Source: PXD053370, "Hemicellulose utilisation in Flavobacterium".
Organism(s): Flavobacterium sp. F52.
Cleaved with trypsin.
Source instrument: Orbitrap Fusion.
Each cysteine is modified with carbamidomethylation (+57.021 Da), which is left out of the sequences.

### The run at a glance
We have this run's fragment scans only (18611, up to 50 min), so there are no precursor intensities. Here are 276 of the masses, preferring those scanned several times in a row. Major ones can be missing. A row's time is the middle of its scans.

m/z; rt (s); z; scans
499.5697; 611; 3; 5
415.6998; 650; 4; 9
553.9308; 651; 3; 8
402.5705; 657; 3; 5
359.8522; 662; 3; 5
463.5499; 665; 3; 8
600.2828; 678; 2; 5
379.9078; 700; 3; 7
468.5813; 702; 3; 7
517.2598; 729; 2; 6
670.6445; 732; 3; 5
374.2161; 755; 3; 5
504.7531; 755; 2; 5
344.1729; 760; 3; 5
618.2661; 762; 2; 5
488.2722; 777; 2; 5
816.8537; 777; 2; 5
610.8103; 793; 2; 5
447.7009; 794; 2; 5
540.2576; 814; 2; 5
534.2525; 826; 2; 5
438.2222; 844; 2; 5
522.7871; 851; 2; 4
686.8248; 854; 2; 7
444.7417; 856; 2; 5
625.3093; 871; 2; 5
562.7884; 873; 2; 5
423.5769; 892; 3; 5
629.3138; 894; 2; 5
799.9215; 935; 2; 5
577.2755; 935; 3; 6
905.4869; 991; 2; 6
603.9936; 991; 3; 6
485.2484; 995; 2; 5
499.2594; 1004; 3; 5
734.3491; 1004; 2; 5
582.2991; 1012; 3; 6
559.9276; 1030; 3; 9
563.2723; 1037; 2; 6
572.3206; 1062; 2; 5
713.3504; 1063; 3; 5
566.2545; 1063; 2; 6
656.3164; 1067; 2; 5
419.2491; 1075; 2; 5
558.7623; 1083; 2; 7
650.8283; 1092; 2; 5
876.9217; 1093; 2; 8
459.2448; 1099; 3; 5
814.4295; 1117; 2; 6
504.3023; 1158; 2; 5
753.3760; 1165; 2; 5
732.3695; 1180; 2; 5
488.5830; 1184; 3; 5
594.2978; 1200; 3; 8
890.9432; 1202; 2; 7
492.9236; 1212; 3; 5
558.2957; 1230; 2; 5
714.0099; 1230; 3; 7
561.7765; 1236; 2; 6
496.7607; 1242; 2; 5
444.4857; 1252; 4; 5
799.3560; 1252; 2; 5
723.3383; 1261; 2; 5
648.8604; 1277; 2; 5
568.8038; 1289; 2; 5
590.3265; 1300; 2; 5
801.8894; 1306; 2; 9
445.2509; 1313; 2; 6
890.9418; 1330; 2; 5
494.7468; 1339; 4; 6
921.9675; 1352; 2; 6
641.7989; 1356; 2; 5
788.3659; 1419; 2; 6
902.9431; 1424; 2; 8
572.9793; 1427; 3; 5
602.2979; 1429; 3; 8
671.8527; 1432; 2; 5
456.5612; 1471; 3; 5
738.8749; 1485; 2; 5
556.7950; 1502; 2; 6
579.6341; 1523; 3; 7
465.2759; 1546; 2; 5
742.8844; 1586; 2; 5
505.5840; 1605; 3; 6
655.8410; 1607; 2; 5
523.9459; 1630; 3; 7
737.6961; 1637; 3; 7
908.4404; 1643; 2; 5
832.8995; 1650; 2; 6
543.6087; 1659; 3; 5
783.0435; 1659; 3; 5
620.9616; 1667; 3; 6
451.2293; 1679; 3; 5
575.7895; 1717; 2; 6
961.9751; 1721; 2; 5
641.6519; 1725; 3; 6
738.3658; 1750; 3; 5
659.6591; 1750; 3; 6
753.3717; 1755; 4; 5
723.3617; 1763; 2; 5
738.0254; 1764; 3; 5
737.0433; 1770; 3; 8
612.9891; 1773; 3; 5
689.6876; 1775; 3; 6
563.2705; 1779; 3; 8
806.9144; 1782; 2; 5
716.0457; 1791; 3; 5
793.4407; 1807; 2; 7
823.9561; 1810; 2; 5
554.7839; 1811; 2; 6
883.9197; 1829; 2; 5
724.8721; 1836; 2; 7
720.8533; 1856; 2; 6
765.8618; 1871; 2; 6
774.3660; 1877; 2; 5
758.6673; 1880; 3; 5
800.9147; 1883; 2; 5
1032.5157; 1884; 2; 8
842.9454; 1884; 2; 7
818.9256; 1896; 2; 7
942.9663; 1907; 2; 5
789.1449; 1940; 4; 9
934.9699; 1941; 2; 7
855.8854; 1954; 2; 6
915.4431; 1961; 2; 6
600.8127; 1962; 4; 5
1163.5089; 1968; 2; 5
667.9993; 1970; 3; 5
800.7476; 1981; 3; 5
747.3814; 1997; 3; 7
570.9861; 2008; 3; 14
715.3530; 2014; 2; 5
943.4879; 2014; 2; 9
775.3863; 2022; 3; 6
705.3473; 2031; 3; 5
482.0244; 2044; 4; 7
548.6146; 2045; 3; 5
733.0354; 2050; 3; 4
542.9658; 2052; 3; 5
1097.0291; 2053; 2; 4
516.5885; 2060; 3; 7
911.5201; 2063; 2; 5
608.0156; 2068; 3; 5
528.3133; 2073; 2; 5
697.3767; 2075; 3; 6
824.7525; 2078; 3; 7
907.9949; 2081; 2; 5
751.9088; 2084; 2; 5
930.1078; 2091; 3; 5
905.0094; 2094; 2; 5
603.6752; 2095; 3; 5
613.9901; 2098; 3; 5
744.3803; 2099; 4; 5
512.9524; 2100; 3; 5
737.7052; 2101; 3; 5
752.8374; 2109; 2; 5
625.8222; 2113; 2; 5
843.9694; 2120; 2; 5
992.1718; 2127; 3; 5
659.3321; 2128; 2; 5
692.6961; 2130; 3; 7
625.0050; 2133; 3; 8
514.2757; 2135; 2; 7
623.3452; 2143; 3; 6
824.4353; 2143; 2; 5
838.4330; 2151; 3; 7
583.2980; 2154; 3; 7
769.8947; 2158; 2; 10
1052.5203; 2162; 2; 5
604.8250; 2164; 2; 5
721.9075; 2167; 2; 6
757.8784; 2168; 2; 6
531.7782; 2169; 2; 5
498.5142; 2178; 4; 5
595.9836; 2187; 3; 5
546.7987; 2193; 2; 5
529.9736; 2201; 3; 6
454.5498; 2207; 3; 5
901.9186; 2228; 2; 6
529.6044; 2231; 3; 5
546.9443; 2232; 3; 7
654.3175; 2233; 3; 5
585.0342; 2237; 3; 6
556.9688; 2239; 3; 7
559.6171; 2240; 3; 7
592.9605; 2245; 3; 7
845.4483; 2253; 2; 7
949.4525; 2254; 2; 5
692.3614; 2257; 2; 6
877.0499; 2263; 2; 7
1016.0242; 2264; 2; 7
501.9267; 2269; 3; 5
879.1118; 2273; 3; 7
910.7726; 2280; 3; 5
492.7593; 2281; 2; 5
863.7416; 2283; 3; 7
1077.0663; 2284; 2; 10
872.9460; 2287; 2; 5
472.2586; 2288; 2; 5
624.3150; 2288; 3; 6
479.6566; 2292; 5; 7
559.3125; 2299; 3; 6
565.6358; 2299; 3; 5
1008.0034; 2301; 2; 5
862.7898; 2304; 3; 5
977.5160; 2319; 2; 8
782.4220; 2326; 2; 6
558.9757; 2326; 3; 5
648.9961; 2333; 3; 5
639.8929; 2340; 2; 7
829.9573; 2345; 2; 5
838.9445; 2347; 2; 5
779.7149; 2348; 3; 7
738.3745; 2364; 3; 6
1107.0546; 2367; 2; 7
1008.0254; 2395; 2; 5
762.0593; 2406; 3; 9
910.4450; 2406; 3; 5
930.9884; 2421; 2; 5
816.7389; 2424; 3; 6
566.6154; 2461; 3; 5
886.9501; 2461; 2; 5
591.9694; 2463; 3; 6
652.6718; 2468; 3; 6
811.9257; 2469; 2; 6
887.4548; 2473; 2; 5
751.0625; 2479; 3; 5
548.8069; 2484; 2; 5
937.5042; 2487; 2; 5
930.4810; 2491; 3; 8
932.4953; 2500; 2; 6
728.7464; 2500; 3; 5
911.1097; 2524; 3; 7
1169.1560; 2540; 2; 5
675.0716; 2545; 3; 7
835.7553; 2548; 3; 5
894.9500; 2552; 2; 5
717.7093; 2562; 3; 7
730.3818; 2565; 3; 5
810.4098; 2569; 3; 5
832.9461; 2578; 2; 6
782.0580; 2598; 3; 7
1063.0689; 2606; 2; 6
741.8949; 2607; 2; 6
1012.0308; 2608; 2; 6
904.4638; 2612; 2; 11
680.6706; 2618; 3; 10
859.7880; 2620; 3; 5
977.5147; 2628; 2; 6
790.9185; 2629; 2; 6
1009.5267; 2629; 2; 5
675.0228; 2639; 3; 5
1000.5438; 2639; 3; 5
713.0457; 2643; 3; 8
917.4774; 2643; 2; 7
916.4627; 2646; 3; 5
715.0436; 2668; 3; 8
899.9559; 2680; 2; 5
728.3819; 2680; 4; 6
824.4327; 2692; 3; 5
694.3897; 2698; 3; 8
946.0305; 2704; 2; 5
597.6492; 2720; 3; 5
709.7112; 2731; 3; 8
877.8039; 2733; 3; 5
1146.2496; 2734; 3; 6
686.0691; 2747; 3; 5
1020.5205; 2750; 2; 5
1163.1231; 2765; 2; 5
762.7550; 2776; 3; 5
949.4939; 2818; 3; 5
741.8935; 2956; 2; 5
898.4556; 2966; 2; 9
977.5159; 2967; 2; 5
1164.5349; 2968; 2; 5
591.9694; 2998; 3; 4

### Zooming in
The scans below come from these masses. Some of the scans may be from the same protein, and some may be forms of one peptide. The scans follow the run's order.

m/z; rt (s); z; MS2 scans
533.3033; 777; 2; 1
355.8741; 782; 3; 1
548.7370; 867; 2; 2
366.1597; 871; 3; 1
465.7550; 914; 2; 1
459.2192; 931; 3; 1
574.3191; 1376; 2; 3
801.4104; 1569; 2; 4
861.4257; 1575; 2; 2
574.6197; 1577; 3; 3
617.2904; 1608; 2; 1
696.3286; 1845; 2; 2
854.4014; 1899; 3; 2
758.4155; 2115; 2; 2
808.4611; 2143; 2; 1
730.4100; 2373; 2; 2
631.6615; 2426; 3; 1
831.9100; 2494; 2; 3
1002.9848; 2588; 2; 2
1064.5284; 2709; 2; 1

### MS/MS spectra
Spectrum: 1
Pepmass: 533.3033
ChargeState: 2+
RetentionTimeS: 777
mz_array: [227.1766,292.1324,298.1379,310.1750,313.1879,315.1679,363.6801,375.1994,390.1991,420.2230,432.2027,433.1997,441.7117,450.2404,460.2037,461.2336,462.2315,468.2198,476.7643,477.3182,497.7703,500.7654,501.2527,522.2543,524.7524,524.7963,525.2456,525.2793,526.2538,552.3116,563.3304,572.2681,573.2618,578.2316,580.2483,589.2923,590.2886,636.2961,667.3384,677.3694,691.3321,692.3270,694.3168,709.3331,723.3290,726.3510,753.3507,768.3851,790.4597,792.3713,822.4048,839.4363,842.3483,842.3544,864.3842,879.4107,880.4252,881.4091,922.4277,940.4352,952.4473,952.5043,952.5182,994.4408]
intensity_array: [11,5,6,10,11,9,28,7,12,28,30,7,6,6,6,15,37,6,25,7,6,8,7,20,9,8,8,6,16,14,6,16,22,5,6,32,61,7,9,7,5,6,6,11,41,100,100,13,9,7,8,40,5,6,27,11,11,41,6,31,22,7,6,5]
Sequence: ILIHQANEK
Probability correct: 99%
Annotated peaks: 227.1766 b2, 363.6801 y6++, 390.1991 y3, 420.2230 y7++, 461.2336 y4, 476.7643 y8++, 477.3182 b4, 524.7963 p-NH3++, 572.2681 y5-NH3, 589.2923 y5, 709.3331 y6-NH3, 726.3510 y6, 790.4597 b7, 822.4048 y7-NH3, 839.4363 y7, 952.5182 y8
Likely interfering peptide: LAQYQSEAR, 2+, precursor 533.27. Ions: 313.1879 b3, 375.1994 y3, 462.2315 y4, 590.2886 y5, 753.3507 y6, 881.4091 y7, 952.4473 y8

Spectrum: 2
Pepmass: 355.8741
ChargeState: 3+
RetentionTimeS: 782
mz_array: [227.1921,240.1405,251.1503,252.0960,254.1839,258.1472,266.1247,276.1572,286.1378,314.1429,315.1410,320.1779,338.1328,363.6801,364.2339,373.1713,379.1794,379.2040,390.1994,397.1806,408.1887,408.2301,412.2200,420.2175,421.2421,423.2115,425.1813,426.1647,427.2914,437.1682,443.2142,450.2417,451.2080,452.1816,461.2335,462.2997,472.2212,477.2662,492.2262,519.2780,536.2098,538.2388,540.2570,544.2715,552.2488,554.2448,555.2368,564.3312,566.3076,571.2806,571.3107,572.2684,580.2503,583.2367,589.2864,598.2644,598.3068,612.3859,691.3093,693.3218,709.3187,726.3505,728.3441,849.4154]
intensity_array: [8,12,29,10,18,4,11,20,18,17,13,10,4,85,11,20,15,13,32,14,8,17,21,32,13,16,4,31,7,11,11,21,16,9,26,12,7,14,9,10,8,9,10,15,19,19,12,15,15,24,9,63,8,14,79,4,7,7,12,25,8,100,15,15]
Same neutral mass as scan 1, at another charge and at about the same time. Recurring here: that scan's y3, y4, y5, y6, y6++ and y7++.
Sequence: ILIHQANEK
Probability correct: 99%
Annotated peaks: 251.1503 int IH, 258.1472 y2-H2O, 266.1247 int HQ, 276.1572 y2, 314.1429 int QAN, 363.6801 y6++, 364.2339 int LIH, 373.1713 y3-NH3, 390.1994 y3, 420.2175 y7++, 450.2417 int IHQA, 461.2335 y4, 571.2806 y5-H2O, 572.2684 y5-NH3, 589.2864 y5, 709.3187 y6-NH3, 726.3505 y6

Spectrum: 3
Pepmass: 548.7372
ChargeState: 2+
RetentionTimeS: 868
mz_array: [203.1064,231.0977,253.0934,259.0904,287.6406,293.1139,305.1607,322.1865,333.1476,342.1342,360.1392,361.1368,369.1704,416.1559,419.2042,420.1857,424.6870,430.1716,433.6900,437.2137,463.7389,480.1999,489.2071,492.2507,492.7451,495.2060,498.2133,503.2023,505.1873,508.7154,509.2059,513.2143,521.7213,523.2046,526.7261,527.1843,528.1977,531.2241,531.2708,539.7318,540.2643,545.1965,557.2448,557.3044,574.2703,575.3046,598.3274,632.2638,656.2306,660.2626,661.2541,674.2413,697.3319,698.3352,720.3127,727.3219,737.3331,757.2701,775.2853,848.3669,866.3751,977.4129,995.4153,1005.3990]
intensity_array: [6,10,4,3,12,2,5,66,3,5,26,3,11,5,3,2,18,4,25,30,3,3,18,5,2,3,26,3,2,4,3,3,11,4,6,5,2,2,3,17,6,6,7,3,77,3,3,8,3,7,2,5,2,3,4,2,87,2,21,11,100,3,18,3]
Sequence: TEEYHDFR
Probability correct: 99%
Annotated peaks: 231.0977 b2, 253.0934 int HD, 259.0904 int EE, 287.6406 y4++, 293.1139 int EY, 305.1607 y2-NH3, 322.1865 y2, 342.1342 b3-H2O, 360.1392 b3, 369.1704 y5++, 416.1559 int YHD, 419.2042 y3-H2O, 420.1857 y3-NH3, 424.6870 y6-H2O++, 430.1716 int EYH, 433.6900 y6++, 437.2137 y3, 489.2071 y7-H2O++, 495.2060 a4, 498.2133 y7++, 505.1873 b4-H2O, 523.2046 b4, 539.7318 p-H2O++, 545.1965 int EYHD, 557.2448 y4-NH3, 574.2703 y4, 632.2638 a5, 660.2626 b5, 720.3127 y5-NH3, 737.3331 y5, 757.2701 b6-H2O, 775.2853 b6, 848.3669 y6-H2O, 866.3751 y6, 977.4129 y7-H2O, 995.4153 y7

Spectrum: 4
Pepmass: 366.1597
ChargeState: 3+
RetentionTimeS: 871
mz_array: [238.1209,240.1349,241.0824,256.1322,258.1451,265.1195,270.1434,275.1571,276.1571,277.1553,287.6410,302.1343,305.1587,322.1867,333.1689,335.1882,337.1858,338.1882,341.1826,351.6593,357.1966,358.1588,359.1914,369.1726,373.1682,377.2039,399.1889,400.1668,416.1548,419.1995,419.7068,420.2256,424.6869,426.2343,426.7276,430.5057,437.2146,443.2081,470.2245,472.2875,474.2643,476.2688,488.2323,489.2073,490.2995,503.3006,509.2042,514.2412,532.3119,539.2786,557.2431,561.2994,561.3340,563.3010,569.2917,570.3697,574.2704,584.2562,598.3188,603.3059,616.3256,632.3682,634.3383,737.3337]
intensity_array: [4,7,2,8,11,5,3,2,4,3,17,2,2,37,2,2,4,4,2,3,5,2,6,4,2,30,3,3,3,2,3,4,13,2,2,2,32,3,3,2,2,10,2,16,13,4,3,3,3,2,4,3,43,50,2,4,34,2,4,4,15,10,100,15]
Same neutral mass as scan 3, at another charge and at about the same time. The peaks in common include scan 3's y2, y3, y4, y4++, y5 and y5++.
Sequence: TEEYHDFR
Probability correct: 99%
Annotated peaks: 287.6410 y4++, 305.1587 y2-NH3, 322.1867 y2, 369.1726 y5++, 416.1548 int YHD, 419.1995 y3-H2O, 424.6869 y6-H2O++, 437.2146 y3, 489.2073 y7-H2O++, 557.2431 y4-NH3, 574.2704 y4, 737.3337 y5

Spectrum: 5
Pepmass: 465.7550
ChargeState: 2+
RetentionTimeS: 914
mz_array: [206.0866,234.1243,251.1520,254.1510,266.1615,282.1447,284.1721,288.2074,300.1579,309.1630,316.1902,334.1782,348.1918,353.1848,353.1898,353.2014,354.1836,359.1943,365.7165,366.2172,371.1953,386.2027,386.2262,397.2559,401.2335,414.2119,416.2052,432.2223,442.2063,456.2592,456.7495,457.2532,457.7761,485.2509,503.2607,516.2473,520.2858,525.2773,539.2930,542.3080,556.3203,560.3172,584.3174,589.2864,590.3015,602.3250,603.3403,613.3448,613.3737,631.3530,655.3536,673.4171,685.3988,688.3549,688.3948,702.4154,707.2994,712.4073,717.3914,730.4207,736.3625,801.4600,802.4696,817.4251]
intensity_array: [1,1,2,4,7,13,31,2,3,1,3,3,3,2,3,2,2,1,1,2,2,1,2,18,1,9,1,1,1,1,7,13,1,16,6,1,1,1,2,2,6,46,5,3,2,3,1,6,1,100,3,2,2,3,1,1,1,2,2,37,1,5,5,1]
Sequence: EAVAYLHK
Probability correct: 99%
Annotated peaks: 251.1520 int LH, 266.1615 y2-H2O, 282.1447 b3-H2O, 284.1721 y2, 300.1579 b3, 334.1782 int VAY, 348.1918 int AYL, 353.1848 b4-H2O, 365.7165 y6++, 371.1953 b4, 397.2559 y3, 401.2335 y7++, 414.2119 int YLH, 456.7495 p-H2O++, 485.2509 int AYLH, 516.2473 b5-H2O, 542.3080 y4-H2O, 560.3172 y4, 631.3530 y5, 730.4207 y6, 801.4600 y7

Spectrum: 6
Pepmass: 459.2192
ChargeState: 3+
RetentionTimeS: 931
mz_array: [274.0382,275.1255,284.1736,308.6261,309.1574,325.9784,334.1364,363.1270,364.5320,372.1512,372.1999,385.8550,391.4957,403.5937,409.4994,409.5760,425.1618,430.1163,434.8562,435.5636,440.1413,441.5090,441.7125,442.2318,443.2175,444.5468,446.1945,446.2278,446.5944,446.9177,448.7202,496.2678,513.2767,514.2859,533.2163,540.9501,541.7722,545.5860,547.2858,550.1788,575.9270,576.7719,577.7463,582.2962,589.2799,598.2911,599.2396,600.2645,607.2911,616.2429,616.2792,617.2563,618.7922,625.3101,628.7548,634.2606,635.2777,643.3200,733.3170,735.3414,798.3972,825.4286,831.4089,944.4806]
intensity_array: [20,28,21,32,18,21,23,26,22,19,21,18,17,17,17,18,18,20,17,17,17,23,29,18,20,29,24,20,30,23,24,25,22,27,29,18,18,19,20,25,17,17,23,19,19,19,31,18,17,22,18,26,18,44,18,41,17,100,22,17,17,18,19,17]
Sequence: YMHTTVEMVHK
Probability correct: 99%
Annotated peaks: 284.1736 y2, 308.6261 b5-H2O++, 496.2678 y4-H2O, 514.2859 y4, 533.2163 b4, 598.2911 y10-NH3++, 616.2429 b5-H2O, 625.3101 y5-H2O, 634.2606 b5, 643.3200 y5, 825.4286 y7-H2O, 944.4806 y8

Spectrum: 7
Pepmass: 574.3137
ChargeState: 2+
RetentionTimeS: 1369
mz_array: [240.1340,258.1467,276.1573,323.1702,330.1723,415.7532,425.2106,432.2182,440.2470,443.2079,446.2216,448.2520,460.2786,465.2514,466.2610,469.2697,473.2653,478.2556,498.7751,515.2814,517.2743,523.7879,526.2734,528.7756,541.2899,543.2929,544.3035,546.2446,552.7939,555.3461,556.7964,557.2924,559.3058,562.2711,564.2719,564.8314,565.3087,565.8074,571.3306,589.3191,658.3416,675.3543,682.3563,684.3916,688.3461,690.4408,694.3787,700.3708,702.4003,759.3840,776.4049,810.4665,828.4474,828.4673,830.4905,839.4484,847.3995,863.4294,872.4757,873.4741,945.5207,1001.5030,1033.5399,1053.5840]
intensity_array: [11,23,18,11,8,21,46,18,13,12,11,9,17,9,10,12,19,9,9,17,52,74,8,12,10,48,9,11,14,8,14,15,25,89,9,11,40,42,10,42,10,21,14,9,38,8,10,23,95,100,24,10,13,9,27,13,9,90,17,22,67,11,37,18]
Sequence: TTDKIEAIEK
Probability correct: 99%
Annotated peaks: 258.1467 y2-H2O, 276.1573 y2, 415.7532 y7++, 446.2216 b4, 460.2786 y4, 473.2653 y8++, 515.2814 y9-NH3++, 523.7879 y9++, 541.2899 b5-H2O, 559.3058 b5, 565.3087 p-H2O++, 565.8074 p-NH3++, 589.3191 y5, 684.3916 y6-H2O, 688.3461 b6, 702.4003 y6, 759.3840 b7, 830.4905 y7, 872.4757 b8, 945.5207 y8, 1001.5030 b9

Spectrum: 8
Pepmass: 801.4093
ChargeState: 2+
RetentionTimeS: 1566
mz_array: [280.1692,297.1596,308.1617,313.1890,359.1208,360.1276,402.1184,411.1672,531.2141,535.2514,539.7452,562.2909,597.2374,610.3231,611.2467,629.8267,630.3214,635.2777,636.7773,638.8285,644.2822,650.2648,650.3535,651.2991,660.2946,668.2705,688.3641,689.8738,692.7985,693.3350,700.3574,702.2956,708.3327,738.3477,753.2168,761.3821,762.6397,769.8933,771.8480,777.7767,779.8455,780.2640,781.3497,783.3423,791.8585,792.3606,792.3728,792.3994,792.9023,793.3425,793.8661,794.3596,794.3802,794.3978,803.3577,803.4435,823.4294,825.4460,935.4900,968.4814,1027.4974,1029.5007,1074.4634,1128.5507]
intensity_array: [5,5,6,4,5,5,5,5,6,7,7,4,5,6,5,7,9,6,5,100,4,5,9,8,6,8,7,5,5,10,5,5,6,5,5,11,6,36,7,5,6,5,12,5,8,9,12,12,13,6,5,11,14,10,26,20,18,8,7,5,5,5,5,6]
Sequence: EPVPEQVNVAYGATK
Probability correct: 90%
Annotated peaks: 308.1617 b3-H2O, 313.1890 int VNV, 610.3231 y6, 629.8267 y12-H2O++, 630.3214 y12-NH3++, 638.8285 y12++, 650.3535 int PVPEQV, 688.3641 y13++, 761.3821 b7-H2O, 792.3994 p-H2O++, 792.9023 p-NH3++, 823.4294 y8

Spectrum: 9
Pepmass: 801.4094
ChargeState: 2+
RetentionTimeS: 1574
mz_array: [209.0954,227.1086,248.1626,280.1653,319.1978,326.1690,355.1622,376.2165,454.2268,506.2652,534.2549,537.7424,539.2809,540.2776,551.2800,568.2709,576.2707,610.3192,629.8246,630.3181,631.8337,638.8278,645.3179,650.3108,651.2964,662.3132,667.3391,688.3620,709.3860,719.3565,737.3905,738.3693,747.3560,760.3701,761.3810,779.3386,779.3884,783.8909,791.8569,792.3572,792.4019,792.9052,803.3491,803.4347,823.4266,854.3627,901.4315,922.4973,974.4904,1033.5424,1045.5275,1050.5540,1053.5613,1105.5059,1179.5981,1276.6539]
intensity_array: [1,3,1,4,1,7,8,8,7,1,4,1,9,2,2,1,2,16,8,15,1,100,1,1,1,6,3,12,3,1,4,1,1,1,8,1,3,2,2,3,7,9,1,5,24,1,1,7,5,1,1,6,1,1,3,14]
Same precursor as scan 8 and at about the same time. The peaks in common include that scan's y6, y8, y12++ and y13++.
Sequence: EPVPEQVNVAYGATK
Probability correct: 99%
Annotated peaks: 209.0954 b2-H2O, 248.1626 y2, 319.1978 y3, 326.1690 b3, 355.1622 int PEQ, 376.2165 y4, 454.2268 int VPEQ, 534.2549 b5-H2O, 539.2809 y5, 551.2800 int PVPEQ, 568.2709 int PEQVN, 610.3192 y6, 629.8246 y12-H2O++, 630.3181 y12-NH3++, 638.8278 y12++, 662.3132 b6-H2O, 667.3391 int PEQVNV, 688.3620 y13++, 709.3860 y7, 761.3810 b7-H2O, 779.3884 b7, 792.4019 p-H2O++, 792.9052 p-NH3++, 823.4266 y8, 922.4973 y9, 974.4904 b9-H2O, 1033.5424 y10-NH3, 1045.5275 b10-H2O, 1050.5540 y10, 1179.5981 y11, 1276.6539 y12

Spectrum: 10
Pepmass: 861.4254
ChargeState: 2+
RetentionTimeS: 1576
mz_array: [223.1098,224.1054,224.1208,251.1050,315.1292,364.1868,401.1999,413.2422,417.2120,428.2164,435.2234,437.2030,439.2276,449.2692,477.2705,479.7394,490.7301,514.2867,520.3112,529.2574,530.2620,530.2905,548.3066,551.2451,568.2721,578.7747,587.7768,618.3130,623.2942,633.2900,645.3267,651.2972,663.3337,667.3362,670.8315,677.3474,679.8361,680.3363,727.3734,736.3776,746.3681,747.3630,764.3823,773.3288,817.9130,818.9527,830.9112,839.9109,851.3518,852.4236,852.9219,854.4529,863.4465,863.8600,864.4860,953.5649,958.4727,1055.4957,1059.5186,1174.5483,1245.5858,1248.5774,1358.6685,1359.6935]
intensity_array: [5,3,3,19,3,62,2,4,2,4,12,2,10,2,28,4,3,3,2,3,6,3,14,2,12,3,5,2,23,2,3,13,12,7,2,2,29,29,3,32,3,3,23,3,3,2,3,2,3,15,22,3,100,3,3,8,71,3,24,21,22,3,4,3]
Sequence: SYIIADTPGHVEYTR
Probability correct: 99%
Annotated peaks: 223.1098 a2, 251.1050 b2, 364.1868 b3, 401.1999 int IADT, 439.2276 y3, 477.2705 b4, 479.7394 y8++, 520.3112 a5, 530.2620 y9++, 530.2905 b5-H2O, 548.3066 b5, 551.2451 y4-NH3, 568.2721 y4, 578.7747 y10-H2O++, 587.7768 y10++, 623.2942 y11++, 645.3267 b6-H2O, 663.3337 b6, 667.3362 y5, 670.8315 y12-H2O++, 679.8361 y12++, 680.3363 y12++ isotope, 727.3734 y13-H2O++, 736.3776 y13++, 746.3681 b7-H2O, 764.3823 b7, 817.9130 y14++, 852.4236 p-H2O++, 852.9219 p-NH3++, 958.4727 y8, 1059.5186 y9, 1174.5483 y10, 1245.5858 y11, 1358.6685 y12

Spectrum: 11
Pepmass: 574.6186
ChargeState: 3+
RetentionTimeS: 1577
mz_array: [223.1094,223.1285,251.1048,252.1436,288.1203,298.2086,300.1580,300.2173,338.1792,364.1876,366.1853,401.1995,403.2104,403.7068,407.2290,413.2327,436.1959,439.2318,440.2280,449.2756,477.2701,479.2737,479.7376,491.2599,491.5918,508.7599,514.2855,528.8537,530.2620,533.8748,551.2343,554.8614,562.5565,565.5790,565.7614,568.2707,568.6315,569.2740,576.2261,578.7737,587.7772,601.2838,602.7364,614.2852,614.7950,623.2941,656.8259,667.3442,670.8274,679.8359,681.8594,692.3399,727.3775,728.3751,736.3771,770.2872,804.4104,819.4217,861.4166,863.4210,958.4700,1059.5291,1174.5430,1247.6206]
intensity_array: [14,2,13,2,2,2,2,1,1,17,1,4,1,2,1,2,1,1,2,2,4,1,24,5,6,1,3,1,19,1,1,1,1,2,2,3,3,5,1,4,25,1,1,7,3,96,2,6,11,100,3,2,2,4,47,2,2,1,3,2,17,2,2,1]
Same neutral mass as scan 10, in a different charge state and at about the same time. Recurring here: that scan's y8++, y9, y9++, y10, y10++, y11++, y12++ and y13++.
Sequence: SYIIADTPGHVEYTR
Probability correct: 99%
Annotated peaks: 223.1094 a2, 251.1048 b2, 288.1203 int ADT, 364.1876 b3, 401.1995 int IADT, 439.2318 y3, 449.2756 a4, 477.2701 b4, 479.7376 y8++, 530.2620 y9++, 568.2707 y4, 578.7737 y10-H2O++, 587.7772 y10++, 614.2852 y11-H2O++, 623.2941 y11++, 667.3442 y5, 670.8274 y12-H2O++, 679.8359 y12++, 727.3775 y13-H2O++, 736.3771 y13++, 861.4166 y7, 958.4700 y8, 1059.5291 y9, 1174.5430 y10

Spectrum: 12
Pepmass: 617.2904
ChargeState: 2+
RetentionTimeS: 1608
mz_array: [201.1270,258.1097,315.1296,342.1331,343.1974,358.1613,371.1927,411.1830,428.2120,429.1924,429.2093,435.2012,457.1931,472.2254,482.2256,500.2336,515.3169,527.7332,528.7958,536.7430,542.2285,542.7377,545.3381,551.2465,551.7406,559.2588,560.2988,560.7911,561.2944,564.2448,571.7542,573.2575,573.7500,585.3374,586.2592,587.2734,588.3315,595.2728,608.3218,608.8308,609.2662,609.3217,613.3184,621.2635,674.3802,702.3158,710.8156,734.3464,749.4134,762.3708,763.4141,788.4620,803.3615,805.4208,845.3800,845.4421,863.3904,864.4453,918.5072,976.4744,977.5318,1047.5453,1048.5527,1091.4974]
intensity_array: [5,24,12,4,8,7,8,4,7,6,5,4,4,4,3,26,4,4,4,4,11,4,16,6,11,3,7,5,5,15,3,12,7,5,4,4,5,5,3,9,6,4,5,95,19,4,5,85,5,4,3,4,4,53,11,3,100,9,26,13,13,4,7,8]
Sequence: AADIEIGEMER
Probability correct: 99%
Annotated peaks: 258.1097 b3, 343.1974 a4, 358.1613 int DIE, 371.1927 b4, 435.2012 y3, 482.2256 b5-H2O, 500.2336 b5, 564.2448 y4, 573.2575 y10-NH3++, 613.3184 b6, 621.2635 y5, 734.3464 y6, 845.3800 y7-H2O, 863.3904 y7, 976.4744 y8, 1091.4974 y9
Likely interfering peptide: EKLDFSPASIK, 2+, precursor 617.84. Ions: 515.3169 y5, 749.4134 y7, 864.4453 y8, 977.5318 y9

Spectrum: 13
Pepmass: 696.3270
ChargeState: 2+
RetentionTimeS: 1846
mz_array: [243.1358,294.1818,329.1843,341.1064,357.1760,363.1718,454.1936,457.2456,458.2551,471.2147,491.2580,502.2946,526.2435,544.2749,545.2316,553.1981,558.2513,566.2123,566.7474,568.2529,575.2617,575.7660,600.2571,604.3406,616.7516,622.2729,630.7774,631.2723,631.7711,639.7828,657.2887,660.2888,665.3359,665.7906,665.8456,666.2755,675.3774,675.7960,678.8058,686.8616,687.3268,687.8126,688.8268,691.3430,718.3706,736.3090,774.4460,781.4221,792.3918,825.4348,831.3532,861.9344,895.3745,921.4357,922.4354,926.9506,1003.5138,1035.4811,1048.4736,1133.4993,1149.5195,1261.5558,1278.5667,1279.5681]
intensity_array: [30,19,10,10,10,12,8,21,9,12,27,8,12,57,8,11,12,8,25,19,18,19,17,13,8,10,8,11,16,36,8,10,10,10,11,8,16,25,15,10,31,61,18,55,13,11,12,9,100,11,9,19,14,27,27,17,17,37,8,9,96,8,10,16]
Sequence: IENNETFSYFK
Probability correct: 99%
Annotated peaks: 243.1358 b2, 294.1818 y2, 329.1843 a3, 357.1760 b3, 454.1936 b4-NH3, 457.2456 y3, 471.2147 b4, 544.2749 y4, 566.7474 y9-NH3++, 575.2617 y9++, 575.7660 y9++ isotope, 600.2571 b5, 630.7774 y10-H2O++, 631.2723 y10-NH3++, 631.7711 y10-NH3++ isotope, 639.7828 y10++, 687.3268 p-H2O++, 687.8126 p-NH3++, 691.3430 y5, 792.3918 y6, 831.3532 b7-NH3, 921.4357 y7, 922.4354 y7 isotope, 1035.4811 y8, 1149.5195 y9, 1261.5558 y10-NH3, 1278.5667 y10

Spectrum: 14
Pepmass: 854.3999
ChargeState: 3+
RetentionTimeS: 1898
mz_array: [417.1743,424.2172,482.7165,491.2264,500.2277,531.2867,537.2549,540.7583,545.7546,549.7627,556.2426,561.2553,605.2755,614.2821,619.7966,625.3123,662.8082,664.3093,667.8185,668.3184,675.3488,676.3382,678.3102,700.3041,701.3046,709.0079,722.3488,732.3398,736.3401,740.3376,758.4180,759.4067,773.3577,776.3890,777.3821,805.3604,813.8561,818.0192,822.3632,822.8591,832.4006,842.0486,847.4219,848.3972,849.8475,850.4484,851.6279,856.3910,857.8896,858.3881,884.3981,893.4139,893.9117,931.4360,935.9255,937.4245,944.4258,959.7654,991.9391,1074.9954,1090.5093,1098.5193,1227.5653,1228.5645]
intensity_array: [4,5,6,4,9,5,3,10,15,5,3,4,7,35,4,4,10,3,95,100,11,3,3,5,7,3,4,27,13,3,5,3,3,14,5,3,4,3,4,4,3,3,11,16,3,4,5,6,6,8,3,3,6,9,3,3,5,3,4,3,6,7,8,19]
Sequence: none found
Part of the spectrum fits: AETHNFPTTVEPFNGAATGSGGEIR, 3+, precursor 854.07. Ions: 531.2867 y5, 700.3041 b6, 776.3890 y8, 847.4219 y9, 1098.5193 b10, 1227.5653 b11

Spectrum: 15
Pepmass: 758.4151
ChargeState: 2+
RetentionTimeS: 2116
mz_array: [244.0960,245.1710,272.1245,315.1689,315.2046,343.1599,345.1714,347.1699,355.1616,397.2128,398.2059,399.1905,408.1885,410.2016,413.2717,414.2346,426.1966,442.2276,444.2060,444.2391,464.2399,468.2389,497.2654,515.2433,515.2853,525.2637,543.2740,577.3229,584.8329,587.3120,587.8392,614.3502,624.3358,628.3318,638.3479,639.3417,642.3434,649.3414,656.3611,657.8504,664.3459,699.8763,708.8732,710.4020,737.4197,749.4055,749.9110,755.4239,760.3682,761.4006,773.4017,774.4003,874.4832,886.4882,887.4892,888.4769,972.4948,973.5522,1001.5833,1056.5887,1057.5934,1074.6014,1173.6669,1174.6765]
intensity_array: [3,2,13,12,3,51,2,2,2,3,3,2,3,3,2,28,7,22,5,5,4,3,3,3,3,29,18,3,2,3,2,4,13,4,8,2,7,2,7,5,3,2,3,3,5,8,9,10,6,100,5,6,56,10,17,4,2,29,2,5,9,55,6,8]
Sequence: VGDAVTVLPSLTESK
Probability correct: 99%
Annotated peaks: 272.1245 b3, 343.1599 b4, 345.1714 y3-H2O, 413.2717 int VTVL, 414.2346 a5, 442.2276 b5, 525.2637 b6-H2O, 543.2740 b6, 577.3229 y5, 614.3502 a7, 624.3358 b7-H2O, 642.3434 b7, 664.3459 y6, 699.8763 y14-H2O++, 708.8732 y14++, 737.4197 b8-H2O, 749.4055 p-H2O++, 749.9110 p-H2O++ isotope, 755.4239 b8, 761.4006 y7, 874.4832 y8, 973.5522 y9, 1056.5887 y10-H2O, 1074.6014 y10, 1173.6669 y11, 1174.6765 y11 isotope

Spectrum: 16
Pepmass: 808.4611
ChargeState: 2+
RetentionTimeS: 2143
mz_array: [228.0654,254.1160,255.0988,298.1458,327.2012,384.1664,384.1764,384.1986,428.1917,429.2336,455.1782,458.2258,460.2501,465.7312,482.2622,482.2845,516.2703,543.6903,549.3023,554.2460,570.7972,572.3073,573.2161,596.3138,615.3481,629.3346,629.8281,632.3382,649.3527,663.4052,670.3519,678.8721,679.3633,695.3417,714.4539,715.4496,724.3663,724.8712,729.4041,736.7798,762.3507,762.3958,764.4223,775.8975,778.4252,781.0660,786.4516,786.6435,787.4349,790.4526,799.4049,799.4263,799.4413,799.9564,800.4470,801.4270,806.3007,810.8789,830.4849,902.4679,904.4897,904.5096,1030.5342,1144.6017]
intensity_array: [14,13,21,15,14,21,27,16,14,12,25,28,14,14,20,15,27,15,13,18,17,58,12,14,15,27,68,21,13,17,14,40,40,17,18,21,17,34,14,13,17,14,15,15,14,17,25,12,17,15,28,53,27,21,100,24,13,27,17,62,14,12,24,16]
Sequence: RIVFAEADQLNVLK
Probability correct: 90%
Annotated peaks: 327.2012 int LNV, 572.3073 b10++, 629.3346 b11++, 670.3519 b12-NH3++, 678.8721 b12++, 714.4539 y6, 787.4349 b7, 799.4413 p-H2O++, 799.9564 p-NH3++, 902.4679 b8, 1030.5342 b9

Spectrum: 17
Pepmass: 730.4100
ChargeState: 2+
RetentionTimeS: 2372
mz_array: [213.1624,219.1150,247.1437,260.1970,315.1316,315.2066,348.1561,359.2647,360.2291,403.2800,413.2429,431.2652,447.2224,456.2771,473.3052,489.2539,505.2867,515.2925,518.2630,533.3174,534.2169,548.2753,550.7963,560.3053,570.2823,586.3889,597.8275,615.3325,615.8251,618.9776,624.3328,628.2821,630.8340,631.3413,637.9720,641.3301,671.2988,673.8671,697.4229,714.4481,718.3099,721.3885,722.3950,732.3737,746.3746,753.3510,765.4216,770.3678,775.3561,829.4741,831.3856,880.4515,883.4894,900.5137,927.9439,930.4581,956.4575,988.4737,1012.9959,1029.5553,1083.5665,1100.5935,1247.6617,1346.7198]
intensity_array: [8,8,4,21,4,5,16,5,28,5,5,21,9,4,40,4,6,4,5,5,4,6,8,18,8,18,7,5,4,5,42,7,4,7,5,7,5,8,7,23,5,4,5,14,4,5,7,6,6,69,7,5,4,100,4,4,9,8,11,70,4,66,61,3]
Against scan 16, the neutral mass is about 156.10 Da lighter. Recurring here: that scan's y6. Moved by the same mass: scan 16's b7 to 631.3413 (b6 here), b8 to 746.3746 (b7 here).
Sequence: IVFAEADQLNVLK
Probability correct: 99%
Annotated peaks: 213.1624 b2, 247.1437 int VF, 260.1970 y2, 315.1316 int ADQ, 348.1561 int FAE, 359.2647 y3, 360.2291 b3, 431.2652 b4, 447.2224 int VFAE, 456.2771 y4-NH3, 473.3052 y4, 550.7963 y10++, 560.3053 b5, 586.3889 y5, 615.3325 y11-H2O++, 615.8251 y11-NH3++, 624.3328 y11++, 631.3413 b6, 673.8671 y12++, 697.4229 y6-NH3, 714.4481 y6, 746.3746 b7, 829.4741 y7, 883.4894 y8-NH3, 900.5137 y8, 1029.5553 y9, 1100.5935 y10, 1247.6617 y11, 1346.7198 y12

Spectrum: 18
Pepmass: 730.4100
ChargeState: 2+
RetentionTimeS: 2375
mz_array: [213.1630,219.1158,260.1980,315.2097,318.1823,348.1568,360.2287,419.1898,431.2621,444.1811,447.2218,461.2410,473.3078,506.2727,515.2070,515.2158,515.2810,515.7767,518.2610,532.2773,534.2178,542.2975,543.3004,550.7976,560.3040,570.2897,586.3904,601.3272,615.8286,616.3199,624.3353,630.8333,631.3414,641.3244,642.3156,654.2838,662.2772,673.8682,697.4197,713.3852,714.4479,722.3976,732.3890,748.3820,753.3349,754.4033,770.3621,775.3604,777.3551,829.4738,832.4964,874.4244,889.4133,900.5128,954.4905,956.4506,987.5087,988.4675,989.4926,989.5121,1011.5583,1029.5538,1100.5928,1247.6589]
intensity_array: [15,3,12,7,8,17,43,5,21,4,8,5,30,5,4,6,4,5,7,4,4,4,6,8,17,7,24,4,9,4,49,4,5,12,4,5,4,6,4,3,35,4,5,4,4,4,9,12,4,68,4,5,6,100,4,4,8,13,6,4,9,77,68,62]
The same precursor as scan 17 and at about the same time. Shared peaks include scan 17's y7, y8, y9, y10, y10++, y11, y11++ and y12++.
Sequence: IVFAEADQLNVLK
Probability correct: 99%
Annotated peaks: 213.1630 b2, 260.1980 y2, 318.1823 int VFA, 348.1568 int FAE, 360.2287 b3, 419.1898 int FAEA, 431.2621 b4, 447.2218 int VFAE, 473.3078 y4, 506.2727 y9-H2O++, 515.2810 y9++, 542.2975 b5-H2O, 550.7976 y10++, 560.3040 b5, 586.3904 y5, 615.8286 y11-NH3++, 624.3353 y11++, 631.3414 b6, 673.8682 y12++, 697.4197 y6-NH3, 714.4479 y6, 829.4738 y7, 874.4244 b8, 900.5128 y8, 987.5087 b9, 1011.5583 y9-H2O, 1029.5538 y9, 1100.5928 y10, 1247.6589 y11

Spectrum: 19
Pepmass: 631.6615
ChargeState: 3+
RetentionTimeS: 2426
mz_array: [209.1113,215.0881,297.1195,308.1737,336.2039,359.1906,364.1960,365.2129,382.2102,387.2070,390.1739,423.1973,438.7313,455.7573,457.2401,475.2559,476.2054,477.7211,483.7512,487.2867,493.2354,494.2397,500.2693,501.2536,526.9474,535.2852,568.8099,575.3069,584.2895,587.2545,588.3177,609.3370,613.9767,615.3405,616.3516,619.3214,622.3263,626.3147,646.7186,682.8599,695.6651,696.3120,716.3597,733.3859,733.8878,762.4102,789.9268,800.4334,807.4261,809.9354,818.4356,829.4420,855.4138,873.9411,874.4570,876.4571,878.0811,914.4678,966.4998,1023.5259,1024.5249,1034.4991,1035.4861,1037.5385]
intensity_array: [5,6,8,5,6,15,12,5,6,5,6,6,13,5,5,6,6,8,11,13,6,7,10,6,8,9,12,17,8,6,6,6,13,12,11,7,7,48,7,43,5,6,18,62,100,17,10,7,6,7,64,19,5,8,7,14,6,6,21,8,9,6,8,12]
Sequence: EQGITIDVAHIYFSTAK
Probability correct: 99%
Annotated peaks: 297.1195 b3-H2O, 423.1973 int DVAH, 483.7512 y8++, 535.2852 y5-H2O, 568.8099 y10++, 626.3147 y11++, 682.8599 y12++, 716.3597 y6, 733.3859 y13++, 733.8878 y13++ isotope, 789.9268 y14++, 818.4356 y15++, 829.4420 y7, 873.9411 b16++, 966.4998 y8, 1037.5385 y9

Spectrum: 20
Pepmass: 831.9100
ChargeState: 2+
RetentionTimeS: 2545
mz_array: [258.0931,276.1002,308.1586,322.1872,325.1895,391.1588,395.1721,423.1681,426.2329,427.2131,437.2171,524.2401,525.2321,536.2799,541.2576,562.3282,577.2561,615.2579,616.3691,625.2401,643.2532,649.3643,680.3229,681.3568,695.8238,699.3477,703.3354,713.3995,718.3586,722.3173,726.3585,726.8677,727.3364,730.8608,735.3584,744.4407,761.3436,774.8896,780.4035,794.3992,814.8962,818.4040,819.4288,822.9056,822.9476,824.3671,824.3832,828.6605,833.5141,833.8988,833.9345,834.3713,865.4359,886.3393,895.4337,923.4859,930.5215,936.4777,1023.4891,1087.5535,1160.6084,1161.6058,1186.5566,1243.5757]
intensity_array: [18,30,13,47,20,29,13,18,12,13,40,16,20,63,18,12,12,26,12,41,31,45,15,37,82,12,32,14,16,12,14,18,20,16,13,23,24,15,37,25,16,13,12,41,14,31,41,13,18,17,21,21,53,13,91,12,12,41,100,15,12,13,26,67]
Sequence: NPITDWAAYEDVLR
Probability correct: 99%
Annotated peaks: 308.1586 b3-NH3, 325.1895 b3, 426.2329 b4, 541.2576 b5, 699.3477 a6, 726.3585 y12++, 727.3364 b6, 774.8896 y13++, 794.3992 y6, 822.9056 p-H2O++, 865.4359 y7, 936.4777 y8

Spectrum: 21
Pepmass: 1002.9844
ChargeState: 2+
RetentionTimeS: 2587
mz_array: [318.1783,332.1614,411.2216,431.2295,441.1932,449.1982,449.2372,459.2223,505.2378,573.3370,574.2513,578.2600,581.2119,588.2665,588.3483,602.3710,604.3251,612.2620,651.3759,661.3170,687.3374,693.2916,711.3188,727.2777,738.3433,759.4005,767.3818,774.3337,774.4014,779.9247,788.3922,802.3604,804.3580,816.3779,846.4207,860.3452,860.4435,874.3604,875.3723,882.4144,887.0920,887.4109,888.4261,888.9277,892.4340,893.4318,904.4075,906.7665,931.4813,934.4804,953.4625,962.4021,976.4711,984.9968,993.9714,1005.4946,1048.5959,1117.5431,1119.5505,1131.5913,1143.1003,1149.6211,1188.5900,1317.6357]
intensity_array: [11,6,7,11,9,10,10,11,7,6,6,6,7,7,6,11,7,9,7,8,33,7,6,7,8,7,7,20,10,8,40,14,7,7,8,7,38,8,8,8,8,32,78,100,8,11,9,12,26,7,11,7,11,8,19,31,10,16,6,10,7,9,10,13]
Sequence: GYDYLDFSLATDGLVAER
Probability correct: 90%
Annotated peaks: 612.2620 b5, 759.4005 y7, 860.4435 y8, 874.3604 b7, 931.4813 y9, 993.9714 p-H2O++, 1131.5913 y11

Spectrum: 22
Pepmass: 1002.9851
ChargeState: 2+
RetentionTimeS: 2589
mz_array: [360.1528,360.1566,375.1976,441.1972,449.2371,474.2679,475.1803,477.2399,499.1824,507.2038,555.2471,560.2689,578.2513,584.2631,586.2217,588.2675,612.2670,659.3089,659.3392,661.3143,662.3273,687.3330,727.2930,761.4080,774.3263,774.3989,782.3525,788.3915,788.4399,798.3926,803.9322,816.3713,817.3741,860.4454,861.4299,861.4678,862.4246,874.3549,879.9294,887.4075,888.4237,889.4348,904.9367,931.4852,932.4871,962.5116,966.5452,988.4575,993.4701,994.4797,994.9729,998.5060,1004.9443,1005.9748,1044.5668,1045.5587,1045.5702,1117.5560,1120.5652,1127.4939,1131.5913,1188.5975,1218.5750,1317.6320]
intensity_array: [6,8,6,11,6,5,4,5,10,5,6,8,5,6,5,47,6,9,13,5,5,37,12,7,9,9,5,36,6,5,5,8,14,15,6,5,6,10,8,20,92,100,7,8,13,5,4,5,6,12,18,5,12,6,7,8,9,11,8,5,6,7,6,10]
Same precursor as scan 21 and at about the same time. Recurring here: scan 21's b5, b7, y8, y9 and y11.
Sequence: GYDYLDFSLATDGLVAER
Probability correct: 90%
Annotated peaks: 375.1976 y3, 474.2679 y4, 499.1824 b4, 612.2670 b5, 727.2930 b6, 860.4454 y8, 874.3549 b7, 931.4852 y9, 994.4797 p-NH3++, 994.9729 p-NH3++ isotope, 1044.5668 y10, 1045.5702 y10 isotope, 1127.4939 b10-H2O, 1131.5913 y11

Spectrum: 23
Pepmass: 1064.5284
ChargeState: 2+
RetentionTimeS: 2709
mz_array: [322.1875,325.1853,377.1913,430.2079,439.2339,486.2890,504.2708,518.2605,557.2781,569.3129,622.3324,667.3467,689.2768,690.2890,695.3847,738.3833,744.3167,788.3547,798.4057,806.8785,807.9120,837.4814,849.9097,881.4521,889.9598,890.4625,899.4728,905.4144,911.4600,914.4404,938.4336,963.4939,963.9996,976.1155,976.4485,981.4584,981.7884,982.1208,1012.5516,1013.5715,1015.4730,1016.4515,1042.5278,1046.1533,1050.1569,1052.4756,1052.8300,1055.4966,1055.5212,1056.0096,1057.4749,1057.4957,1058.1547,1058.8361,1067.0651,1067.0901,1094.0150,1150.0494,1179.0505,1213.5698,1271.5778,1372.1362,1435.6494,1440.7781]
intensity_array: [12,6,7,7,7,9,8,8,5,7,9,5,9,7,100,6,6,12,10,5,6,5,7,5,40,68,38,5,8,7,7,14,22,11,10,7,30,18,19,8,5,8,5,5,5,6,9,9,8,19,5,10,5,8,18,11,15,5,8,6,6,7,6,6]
Sequence: SDFPNQVNN(deam)VLGFPYIFR
Probability correct: 45%
Other possibilities: SDFPNQVN(deam)NVLGFPYIFR - 40%; anything else - 15%
Too few site-determining ions to place the modification firmly.
Annotated peaks under the best match: 322.1875 y2, 695.3847 y5, 788.3547 b7, 881.4521 y15-NH3++, 889.9598 y15++, 890.4625 y15++ isotope, 899.4728 y7, 963.4939 y16++, 963.9996 y16++ isotope, 1012.5516 y8, 1055.5212 p-H2O++, 1056.0096 p-NH3++

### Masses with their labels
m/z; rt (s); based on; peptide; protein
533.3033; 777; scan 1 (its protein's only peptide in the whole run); ILIHQANEK; 3-oxoacyl-ACP synthase (A0A444VWK6) (rests on one peptide)
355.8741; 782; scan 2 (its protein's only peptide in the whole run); ILIHQANEK; 3-oxoacyl-ACP synthase (A0A444VWK6) (rests on one peptide)
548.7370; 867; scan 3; TEEYHDFR; sulfate adenylyltransferase (A0A444W375)
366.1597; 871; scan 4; TEEYHDFR; sulfate adenylyltransferase (A0A444W375)
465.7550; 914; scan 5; EAVAYLHK; Allosteric NADP-dependent malic enzyme (A0ABY0M648)
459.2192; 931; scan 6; YMHTTVEMVHK; ysdC
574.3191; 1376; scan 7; TTDKIEAIEK; sulfate adenylyltransferase (A0A444W375)
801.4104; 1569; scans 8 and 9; EPVPEQVNVAYGATK; Allosteric NADP-dependent malic enzyme (A0ABY0M648)
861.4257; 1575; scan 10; SYIIADTPGHVEYTR; sulfate adenylyltransferase (A0A444W375)
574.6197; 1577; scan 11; SYIIADTPGHVEYTR; sulfate adenylyltransferase (A0A444W375)
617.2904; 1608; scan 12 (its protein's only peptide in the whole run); AADIEIGEMER; Biopolymer transport protein ExbB (A0A1G5KRN2) (rests on one peptide)
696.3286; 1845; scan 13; IENNETFSYFK; ysdC
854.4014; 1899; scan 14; unlabelled; -
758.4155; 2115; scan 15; VGDAVTVLPSLTESK; sulfate adenylyltransferase (A0A444W375)
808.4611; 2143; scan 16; RIVFAEADQLNVLK; Allosteric NADP-dependent malic enzyme (A0ABY0M648)
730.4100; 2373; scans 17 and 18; IVFAEADQLNVLK; Allosteric NADP-dependent malic enzyme (A0ABY0M648)
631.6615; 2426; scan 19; EQGITIDVAHIYFSTAK; sulfate adenylyltransferase (A0A444W375)
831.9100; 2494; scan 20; NPITDWAAYEDVLR; Allosteric NADP-dependent malic enzyme (A0ABY0M648)
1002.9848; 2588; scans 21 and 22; GYDYLDFSLATDGLVAER; sulfate adenylyltransferase (A0A444W375)
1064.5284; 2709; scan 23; SDFPNQVNN(deam)VLGFPYIFR (site uncertain); Allosteric NADP-dependent malic enzyme (A0ABY0M648)

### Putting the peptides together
- Scans 3, 4, 7, 10, 11, 15, 19, 21 and 22: 6 peptides of sulfate adenylyltransferase (NU08_1103, A0A444W375, Flavobacterium anhuiense). These scans cover residues 31-40, 46-80, 82-96, 233-240 and 253-267 of its 414 residues.
- Scans 5, 8, 9, 16, 17, 18, 20 and 23: 6 peptides of Allosteric NADP-dependent malic enzyme (SAMN02927916_0240, A0ABY0M648, Flavobacterium anhuiense). These scans cover residues 311-328, 356-370, 407-420, 443-456 and 647-654 of its 763 residues.
- Scans 6 and 13: 2 peptides of Aminopeptidase YsdC (ysdC, A0AAC9GJQ5, Flavobacterium anhuiense). These scans cover residues 325-335 and 352-362 of its 362 residues.